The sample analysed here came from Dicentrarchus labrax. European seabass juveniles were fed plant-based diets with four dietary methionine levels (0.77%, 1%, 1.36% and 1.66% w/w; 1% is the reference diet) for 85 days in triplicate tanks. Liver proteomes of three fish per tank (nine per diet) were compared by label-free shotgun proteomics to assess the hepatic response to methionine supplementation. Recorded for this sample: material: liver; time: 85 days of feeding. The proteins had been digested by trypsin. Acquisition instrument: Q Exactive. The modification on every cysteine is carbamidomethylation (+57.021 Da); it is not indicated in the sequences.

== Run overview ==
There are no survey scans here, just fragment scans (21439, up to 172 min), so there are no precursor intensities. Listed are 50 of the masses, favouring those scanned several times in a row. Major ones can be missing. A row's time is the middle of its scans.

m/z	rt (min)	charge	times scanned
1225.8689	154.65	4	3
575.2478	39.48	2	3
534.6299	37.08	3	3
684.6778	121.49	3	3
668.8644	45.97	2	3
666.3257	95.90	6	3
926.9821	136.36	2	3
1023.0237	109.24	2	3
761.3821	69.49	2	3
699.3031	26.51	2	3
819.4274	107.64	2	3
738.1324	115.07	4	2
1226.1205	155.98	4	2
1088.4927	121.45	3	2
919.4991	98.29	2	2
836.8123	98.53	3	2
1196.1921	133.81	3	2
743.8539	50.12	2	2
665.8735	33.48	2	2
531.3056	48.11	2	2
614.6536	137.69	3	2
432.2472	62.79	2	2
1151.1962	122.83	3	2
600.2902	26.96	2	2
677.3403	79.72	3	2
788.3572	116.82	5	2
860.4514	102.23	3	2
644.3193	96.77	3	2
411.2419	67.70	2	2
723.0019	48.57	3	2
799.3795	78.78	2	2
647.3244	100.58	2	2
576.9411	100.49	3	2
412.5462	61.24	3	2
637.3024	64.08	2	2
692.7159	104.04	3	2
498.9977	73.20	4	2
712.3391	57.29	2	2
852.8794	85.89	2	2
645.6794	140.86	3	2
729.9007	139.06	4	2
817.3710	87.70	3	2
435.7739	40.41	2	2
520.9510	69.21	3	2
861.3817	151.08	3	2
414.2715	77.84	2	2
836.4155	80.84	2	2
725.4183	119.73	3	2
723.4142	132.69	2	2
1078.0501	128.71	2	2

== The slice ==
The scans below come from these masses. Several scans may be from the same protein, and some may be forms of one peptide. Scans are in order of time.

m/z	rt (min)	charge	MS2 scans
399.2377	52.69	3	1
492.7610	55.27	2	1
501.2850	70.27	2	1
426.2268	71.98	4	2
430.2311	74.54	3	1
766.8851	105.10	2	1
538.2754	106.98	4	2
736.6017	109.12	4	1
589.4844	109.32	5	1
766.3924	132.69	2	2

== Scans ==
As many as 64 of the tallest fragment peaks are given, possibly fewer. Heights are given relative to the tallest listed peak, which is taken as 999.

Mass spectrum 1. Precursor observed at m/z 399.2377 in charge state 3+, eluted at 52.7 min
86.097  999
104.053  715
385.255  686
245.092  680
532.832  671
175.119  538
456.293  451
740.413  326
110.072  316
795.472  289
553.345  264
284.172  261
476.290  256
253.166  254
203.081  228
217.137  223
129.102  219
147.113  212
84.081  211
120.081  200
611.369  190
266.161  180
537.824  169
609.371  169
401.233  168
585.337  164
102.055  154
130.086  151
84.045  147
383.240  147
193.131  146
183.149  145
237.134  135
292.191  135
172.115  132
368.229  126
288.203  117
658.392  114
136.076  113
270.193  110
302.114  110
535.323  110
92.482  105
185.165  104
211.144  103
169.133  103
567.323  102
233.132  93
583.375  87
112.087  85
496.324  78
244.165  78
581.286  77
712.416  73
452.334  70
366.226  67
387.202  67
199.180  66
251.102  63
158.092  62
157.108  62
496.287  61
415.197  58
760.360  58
Annotation:
y1 +R 175.119
y2 +L 288.203
y3 +P 385.255
y3(2+) 193.131
y4 +A 456.293
y5 +E 585.337
y7 +PL 795.472
y8(2+) +R 476.290
y9(2+) +L 532.832
b3 +MLR 401.233
b5 +PL 611.369
b6 +E 740.413
y1-H2O 157.108
y1-NH3 158.092
y2-H2O 270.193
y3-NH3 368.229
y5-H2O 567.323
a2 217.137
a5 583.375
a6 712.416
internal-PL-CO 183.149
internal-PL 211.144
internal-RPLE 496.287
immonium E-H2O 84.045
immonium L/I 86.097
immonium E 102.055
immonium M 104.053
immonium R-NH3 112.087
Suggested sequence: MLRPLEAPLR
Match probability: 99%
Source protein: Alanine--glyoxylate aminotransferase (A0A8C4EA06)

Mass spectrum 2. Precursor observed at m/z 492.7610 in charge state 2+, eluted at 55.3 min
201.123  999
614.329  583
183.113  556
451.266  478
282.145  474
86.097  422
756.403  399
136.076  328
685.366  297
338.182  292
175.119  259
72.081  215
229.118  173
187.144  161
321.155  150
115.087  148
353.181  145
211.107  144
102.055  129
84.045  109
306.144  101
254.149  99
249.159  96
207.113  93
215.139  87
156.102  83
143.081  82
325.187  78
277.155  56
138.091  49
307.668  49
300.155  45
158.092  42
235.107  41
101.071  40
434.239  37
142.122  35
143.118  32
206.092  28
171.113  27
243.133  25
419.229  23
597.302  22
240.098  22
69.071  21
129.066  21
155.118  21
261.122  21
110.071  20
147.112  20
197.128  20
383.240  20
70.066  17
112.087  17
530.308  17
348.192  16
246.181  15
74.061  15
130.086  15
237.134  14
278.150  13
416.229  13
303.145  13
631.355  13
Annotation:
y1 +R 175.119
y2 +Y 338.182
y3 +L 451.266
y4 +Y 614.329
y4(2+) 307.668
y5 +A 685.366
y6 +A 756.403
b2 +EV 229.118
b3 +A 300.155
y1-NH3 158.092
y2-NH3 321.155
y3-NH3 434.239
y4-NH3 597.302
b2-H2O 211.107
b3-H2O 282.145
b4-H2O 353.181
a1 102.055
a2 201.123
internal-AA-CO 115.087
internal-AA 143.081
internal-VA-CO 143.118
internal-VA 171.113
internal-AY-CO 207.113
internal-AY 235.107
internal-YL-CO 249.159
internal-YL 277.155
internal-AAY 306.144
internal-AYL 348.192
internal-AAYL 419.229
immonium V 72.081
immonium E-H2O 84.045
immonium L/I 86.097
immonium R-NH3 112.087
immonium Y 136.076
Suggested sequence: EVAAYLYR
Match probability: 99%
Source protein: Alanine--glyoxylate aminotransferase (A0A8C4EA06)

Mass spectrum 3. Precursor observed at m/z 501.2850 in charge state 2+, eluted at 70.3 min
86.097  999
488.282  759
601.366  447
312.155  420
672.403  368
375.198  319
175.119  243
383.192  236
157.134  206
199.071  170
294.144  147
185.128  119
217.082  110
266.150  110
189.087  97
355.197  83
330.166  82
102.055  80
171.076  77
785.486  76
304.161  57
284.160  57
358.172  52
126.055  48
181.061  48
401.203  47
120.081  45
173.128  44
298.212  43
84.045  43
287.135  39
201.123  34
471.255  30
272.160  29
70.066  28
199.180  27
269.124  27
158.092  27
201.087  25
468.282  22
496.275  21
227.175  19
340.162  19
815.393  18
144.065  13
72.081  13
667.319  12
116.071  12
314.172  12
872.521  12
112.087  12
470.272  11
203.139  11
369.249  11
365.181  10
Annotation:
y1 +R 175.119
y2 +E 304.161
y3 +A 375.198
y4 +L 488.282
y5 +I 601.366
y6 +A 672.403
y7 +L 785.486
y8 +S 872.521
b2 +ES 217.082
b3 +L 330.166
b4 +A 401.203
y1-NH3 158.092
y2-NH3 287.135
y3-NH3 358.172
y4-H2O 470.272
y4-NH3 471.255
b2-H2O 199.071
b3-H2O 312.155
b4-H2O 383.192
b5-H2O 496.275
a1 102.055
a2 189.087
internal-LA-CO 157.134
internal-SL-CO 173.128
internal-LA 185.128
internal-IL-CO 199.180
internal-AE 201.087
internal-SL 201.123
internal-IL 227.175
internal-SLA 272.160
internal-LAI 298.212
internal-LAE 314.172
internal-AILA 369.249
immonium E-H2O 84.045
immonium L/I 86.097
immonium R-NH3 112.087
Suggested sequence: ESLAILAER
Match probability: 99%
Source protein: Alanine--glyoxylate aminotransferase (A0A8C4EA06)

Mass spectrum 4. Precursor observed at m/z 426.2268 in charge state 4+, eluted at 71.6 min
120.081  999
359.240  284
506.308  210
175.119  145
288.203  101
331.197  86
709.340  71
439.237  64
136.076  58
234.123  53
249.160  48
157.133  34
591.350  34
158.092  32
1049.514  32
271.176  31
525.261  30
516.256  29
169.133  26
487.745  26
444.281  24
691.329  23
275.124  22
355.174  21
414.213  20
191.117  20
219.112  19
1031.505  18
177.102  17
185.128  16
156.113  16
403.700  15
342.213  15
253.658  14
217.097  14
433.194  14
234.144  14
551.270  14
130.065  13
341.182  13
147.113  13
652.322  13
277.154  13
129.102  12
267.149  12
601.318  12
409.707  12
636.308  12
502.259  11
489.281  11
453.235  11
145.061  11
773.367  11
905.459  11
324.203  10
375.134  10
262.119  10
Annotation:
y1 +R 175.119
y2 +L 288.203
y3 +A 359.240
y4 +F 506.308
y4(2+) 253.658
b2 +LY 277.154
b3 +H 414.213
b4 +H 551.270
b5 +T 652.322
b6 +G 709.340
b6(2+) 355.174
b7(2+) +P 403.700
b8 +V 905.459
b8(2+) 453.235
b10 +SG 1049.514
b10(2+) 525.261
y1-NH3 158.092
y2-NH3 271.176
y3-NH3 342.213
y4-NH3 489.281
b6-H2O 691.329
b9-H2O(2+) 487.745
b10-H2O 1031.505
b10-H2O(2+) 516.256
a2 249.160
internal-SG 145.061
internal-AL-CO 157.133
internal-AL 185.128
internal-FA-CO 191.117
internal-FA 219.112
internal-HH 275.124
internal-GPVS 341.182
internal-HHTG 433.194
immonium F 120.081
immonium Y 136.076
Suggested sequence: LYHHTGPVSGFFALR
Match probability: 99%
Source protein: Alanine--glyoxylate aminotransferase (A0A8C4EA06)

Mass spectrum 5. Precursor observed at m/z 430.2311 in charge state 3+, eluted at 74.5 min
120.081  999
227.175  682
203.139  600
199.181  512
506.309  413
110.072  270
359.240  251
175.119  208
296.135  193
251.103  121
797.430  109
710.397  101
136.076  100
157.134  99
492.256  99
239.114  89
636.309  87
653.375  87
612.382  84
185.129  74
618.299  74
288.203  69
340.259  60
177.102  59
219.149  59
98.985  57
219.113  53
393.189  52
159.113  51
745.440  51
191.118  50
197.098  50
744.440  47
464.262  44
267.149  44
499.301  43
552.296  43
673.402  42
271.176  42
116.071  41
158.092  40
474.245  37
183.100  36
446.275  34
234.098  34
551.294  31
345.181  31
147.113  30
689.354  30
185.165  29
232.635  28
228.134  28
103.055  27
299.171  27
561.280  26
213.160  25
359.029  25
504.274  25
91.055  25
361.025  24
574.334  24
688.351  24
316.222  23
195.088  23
Compared with scan 4, this peptide measures about 413.21 Da lighter. Recurring here: scan 4's y1, y2, y3 and y4. Shifted by that mass, divided by the ion's charge: that scan's b5 to 239.114 (b2 here), b6 to 296.135 (b3 here), b7(2+) to 197.098 (b4(2+) here), b8 to 492.256 (b5 here), b10 to 636.309 (b7 here).
Annotation:
y1 +R 175.119
y2 +L 288.203
y3 +A 359.240
y4 +F 506.309
y5 +F 653.375
y6 +G 710.397
y7 +S 797.430
b2 +HT 239.114
b3 +G 296.135
b4 +P 393.189
b4(2+) 197.098
b5 +V 492.256
b7 +SG 636.309
y1-NH3 158.092
y2-NH3 271.176
b5-H2O 474.245
b6-H2O 561.280
b7-H2O 618.299
a5 464.262
internal-AL-CO 157.134
internal-AL 185.129
internal-FA-CO 191.118
internal-FA 219.113
immonium H 110.072
immonium F 120.081
Suggested sequence: HTGPVSGFFALR
Match probability: 99%
Source protein: Alanine--glyoxylate aminotransferase (A0A8C4EA06)

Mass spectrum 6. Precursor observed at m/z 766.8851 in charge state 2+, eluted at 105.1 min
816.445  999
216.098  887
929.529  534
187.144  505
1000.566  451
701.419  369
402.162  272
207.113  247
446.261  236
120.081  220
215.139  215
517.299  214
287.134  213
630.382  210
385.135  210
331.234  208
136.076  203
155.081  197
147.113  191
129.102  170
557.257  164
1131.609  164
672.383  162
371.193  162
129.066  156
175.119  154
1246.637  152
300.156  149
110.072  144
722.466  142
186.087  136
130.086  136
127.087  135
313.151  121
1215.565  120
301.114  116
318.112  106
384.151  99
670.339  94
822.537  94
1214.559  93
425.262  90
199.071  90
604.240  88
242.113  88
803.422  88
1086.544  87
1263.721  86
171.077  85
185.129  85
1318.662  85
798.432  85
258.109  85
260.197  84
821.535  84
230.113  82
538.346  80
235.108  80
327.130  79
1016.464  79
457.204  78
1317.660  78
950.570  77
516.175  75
Annotation:
y1 +K 147.113
y2 +L 260.197
y3 +A 331.234
y4 +D 446.261
y5 +A 517.299
y6 +L 630.382
y7 +A 701.419
y8 +N[Deamidated] 816.445
y9 +L 929.529
y10 +A 1000.566
y11 +M 1131.609
y12 +D 1246.637
y13 +A 1317.660
b2 +TN 216.098
b3 +A 287.134
b4 +D 402.162
b6 +MA 604.240
b10 1016.464
y1-H2O 129.102
y1-NH3 130.086
y8-H2O 798.432
b2-NH3 199.071
b4-H2O 384.151
b4-NH3 385.135
b5-NH3 516.175
internal-AL 185.129
internal-NA 186.087
internal-ADA 258.109
internal-ALN[Deamidated] 300.156
internal-NAD 301.114
internal-ADM 318.112
internal-ALN[Deamidated]A 371.193
y13 isotope 1318.662
Suggested sequence: TNADMALN[Deamidated]ALADALK
Match probability: 99%
Source protein: Alanine--glyoxylate aminotransferase (A0A8C4EA06)

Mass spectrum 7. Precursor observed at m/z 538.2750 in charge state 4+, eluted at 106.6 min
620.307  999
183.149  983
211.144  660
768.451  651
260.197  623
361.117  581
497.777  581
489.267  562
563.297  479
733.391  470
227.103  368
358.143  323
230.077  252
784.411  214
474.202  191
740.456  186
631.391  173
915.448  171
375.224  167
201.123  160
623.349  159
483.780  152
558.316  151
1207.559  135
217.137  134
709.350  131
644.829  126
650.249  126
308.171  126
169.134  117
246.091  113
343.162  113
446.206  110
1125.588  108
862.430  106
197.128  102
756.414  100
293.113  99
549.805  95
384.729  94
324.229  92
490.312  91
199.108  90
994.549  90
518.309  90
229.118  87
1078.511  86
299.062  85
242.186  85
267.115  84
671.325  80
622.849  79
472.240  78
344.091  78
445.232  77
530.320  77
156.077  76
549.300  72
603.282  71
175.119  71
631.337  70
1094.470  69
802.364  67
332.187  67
Annotation:
y2 +IK 260.197
y3 +D 375.224
y4 +N 489.267
y5 +M 620.307
y6 +I 733.391
y7 +E 862.430
b2 +PI 211.144
b3 +I 324.229
b5 +GH 518.309
b6 +L 631.391
b7 +H 768.451
b7(2+) 384.729
b9 +PE 994.549
b9(2+) 497.777
b9(3+) 332.187
b10 +M 1125.588
b10(2+) 563.297
b11(2+) +Y 644.829
b12(2+) +E 709.350
y2-H2O 242.186
y4-NH3 472.240
y5-NH3 603.282
a2 183.149
a5 490.312
a7 740.456
internal-PE-CO 199.108
internal-DI-CO 201.123
internal-PE 227.103
internal-DI 229.118
internal-ND 230.077
internal-MN 246.091
internal-YE 293.113
internal-IGH 308.171
internal-NDI 343.162
internal-PEM 358.143
internal-MND 361.117
internal-GHLH 445.232
internal-IMND 474.202
internal-PEMYE 650.249
Suggested sequence: PIIGHLHPEMYEIMNDIK
Match probability: 99%
Source protein: Alanine--glyoxylate aminotransferase (A0A8C4EA06)

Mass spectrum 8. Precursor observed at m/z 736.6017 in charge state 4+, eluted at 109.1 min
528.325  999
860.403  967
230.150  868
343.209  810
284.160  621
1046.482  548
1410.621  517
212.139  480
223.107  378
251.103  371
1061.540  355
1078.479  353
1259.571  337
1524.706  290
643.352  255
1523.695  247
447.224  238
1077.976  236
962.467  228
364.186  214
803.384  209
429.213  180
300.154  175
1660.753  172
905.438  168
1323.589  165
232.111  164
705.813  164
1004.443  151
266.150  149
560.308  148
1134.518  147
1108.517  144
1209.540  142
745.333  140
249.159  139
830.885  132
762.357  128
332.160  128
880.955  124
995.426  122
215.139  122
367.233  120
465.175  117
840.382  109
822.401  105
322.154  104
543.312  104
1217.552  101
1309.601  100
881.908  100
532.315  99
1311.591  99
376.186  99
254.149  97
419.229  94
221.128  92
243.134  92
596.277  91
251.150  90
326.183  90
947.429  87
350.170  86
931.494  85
Annotation:
y3 +PAR 343.209
y5 +GK 528.325
y6 +D 643.352
y7 +C 803.384
y8 +G 860.403
y9 +W 1046.482
y10 +Y 1209.540
y11 +N 1323.589
y12 +S 1410.621
y12(2+) 705.813
y13 +L 1523.695
y13(2+) 762.357
y14 +H 1660.753
y14(2+) 830.885
y17(2+) +DMT 1004.443
y18(2+) +F 1077.976
y19(2+) +L 1134.518
y21(2+) +SY 1259.571
b2 +TK 230.150
y3-NH3 326.183
y10-H2O(2+) 596.277
b2-H2O 212.139
internal-SY-CO 223.107
internal-SY 251.103
internal-HL 251.150
internal-PVS-H2O 266.150
internal-PVS 284.160
internal-VSY-H2O 332.160
internal-VSY 350.170
internal-SYL 364.186
internal-LFD 376.186
internal-PVSY 447.224
internal-PVSYL 560.308
y18(2+) isotope 1078.479
y13 isotope 1524.706
Suggested sequence: TKPVSYLFDMTHLSNYWGCDGKPAR
Match probability: 99%
Source protein: Alanine--glyoxylate aminotransferase (A0A8C4EA06)

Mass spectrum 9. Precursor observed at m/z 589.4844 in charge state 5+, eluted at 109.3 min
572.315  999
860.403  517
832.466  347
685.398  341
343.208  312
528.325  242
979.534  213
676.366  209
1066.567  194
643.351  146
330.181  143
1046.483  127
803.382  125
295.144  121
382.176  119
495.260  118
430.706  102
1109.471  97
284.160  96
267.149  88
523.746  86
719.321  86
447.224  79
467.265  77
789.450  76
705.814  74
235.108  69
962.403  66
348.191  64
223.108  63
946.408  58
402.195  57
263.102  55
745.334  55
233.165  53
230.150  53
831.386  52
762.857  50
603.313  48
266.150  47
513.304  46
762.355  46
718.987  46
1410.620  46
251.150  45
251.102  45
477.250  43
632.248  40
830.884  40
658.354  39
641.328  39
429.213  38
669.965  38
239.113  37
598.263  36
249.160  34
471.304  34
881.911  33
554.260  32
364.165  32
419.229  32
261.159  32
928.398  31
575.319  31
The same neutral mass as scan 8, at another charge and at about the same time. The peaks in common include that scan's y6, y7, y8, y9, y12, y12(2+), y13(2+) and y14(2+).
Annotation:
y3 +PAR 343.208
y4 +K 471.304
y5 +G 528.325
y6 +D 643.351
y7 +C 803.382
y7(2+) 402.195
y8 +G 860.403
y8(2+) 430.706
y9 +W 1046.483
y9(2+) 523.746
y12 +SNY 1410.620
y12(2+) 705.814
y13(2+) +L 762.355
y14(2+) +H 830.884
y14(3+) 554.260
y17(3+) +DMT 669.965
y18(3+) +F 718.987
b2 +TK 230.150
b5 +PVS 513.304
b6 +Y 676.366
b7 +L 789.450
b6-H2O 658.354
internal-PVS-H2O 266.150
internal-PVS 284.160
internal-PVSY 447.224
y18(3+) isotope 719.321
y13(2+) isotope 762.857
y14(2+) isotope 831.386
Suggested sequence: TKPVSYLFDMTHLSNYWGCDGKPAR
Match probability: 99%
Source protein: Alanine--glyoxylate aminotransferase (A0A8C4EA06)

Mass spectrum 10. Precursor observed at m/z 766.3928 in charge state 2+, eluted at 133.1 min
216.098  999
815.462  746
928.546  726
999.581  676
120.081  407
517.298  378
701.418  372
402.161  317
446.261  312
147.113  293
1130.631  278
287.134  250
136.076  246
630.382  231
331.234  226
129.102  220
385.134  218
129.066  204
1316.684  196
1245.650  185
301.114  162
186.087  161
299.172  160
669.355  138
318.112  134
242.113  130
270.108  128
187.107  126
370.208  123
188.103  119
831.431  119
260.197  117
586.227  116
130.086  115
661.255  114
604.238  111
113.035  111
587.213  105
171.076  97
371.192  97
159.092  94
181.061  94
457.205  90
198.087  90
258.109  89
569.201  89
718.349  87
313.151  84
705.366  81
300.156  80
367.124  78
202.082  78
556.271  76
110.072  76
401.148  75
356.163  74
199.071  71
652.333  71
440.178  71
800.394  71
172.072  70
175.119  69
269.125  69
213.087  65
Compared with scan 6, the neutral mass is about 0.98 Da lighter. The peaks in common include that scan's b6, y1, y2, y3, y4, y5, y6 and y7. Moved by the same mass: scan 6's y8 to 815.462, y9 to 928.546, y10 to 999.581, y11 to 1130.631, y12 to 1245.650.
Annotation:
y1 +K 147.113
y2 +L 260.197
y3 +A 331.234
y4 +D 446.261
y5 +A 517.298
y6 +L 630.382
y7 +A 701.418
y8 +N 815.462
y9 +L 928.546
y10 +A 999.581
y11 +M 1130.631
y12 +D 1245.650
y13 +A 1316.684
b2 +TN 216.098
b3 +A 287.134
b4 +D 402.161
b6 +MA 604.238
y1-H2O 129.102
y1-NH3 130.086
b2-H2O 198.087
b2-NH3 199.071
b3-H2O 269.125
b3-NH3 270.108
b4-NH3 385.134
b6-H2O 586.227
b6-NH3 587.213
a2 188.103
internal-NA 186.087
internal-ADA 258.109
internal-ALN 299.172
internal-LAD 300.156
internal-NAD 301.114
internal-ADM 318.112
internal-ALNA 370.208
internal-ALAD 371.192
Suggested sequence: TNADMALNALADALK
Match probability: 99%
Source protein: Alanine--glyoxylate aminotransferase (A0A8C4EA06)

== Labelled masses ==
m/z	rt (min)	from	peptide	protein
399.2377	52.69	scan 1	MLRPLEAPLR	Alanine--glyoxylate aminotransferase (A0A8C4EA06)
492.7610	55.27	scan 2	EVAAYLYR	Alanine--glyoxylate aminotransferase (A0A8C4EA06)
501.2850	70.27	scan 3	ESLAILAER	Alanine--glyoxylate aminotransferase (A0A8C4EA06)
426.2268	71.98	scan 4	LYHHTGPVSGFFALR	Alanine--glyoxylate aminotransferase (A0A8C4EA06)
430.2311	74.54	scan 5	HTGPVSGFFALR	Alanine--glyoxylate aminotransferase (A0A8C4EA06)
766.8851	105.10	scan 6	TNADMALN[Deamidated]ALADALK	Alanine--glyoxylate aminotransferase (A0A8C4EA06)
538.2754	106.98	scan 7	PIIGHLHPEMYEIMNDIK	Alanine--glyoxylate aminotransferase (A0A8C4EA06)
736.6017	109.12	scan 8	TKPVSYLFDMTHLSNYWGCDGKPAR	Alanine--glyoxylate aminotransferase (A0A8C4EA06)
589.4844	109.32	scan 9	TKPVSYLFDMTHLSNYWGCDGKPAR	Alanine--glyoxylate aminotransferase (A0A8C4EA06)
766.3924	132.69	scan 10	TNADMALNALADALK	Alanine--glyoxylate aminotransferase (A0A8C4EA06)

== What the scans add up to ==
- Scans 1, 2, 3, 4, 5, 6, 7, 8, 9 and 10: 8 peptides of Alanine--glyoxylate aminotransferase (A0A8C4EA06). These scans cover residues 51-60, 81-98, 272-320, 331-338 and 409-423 of its 430 residues.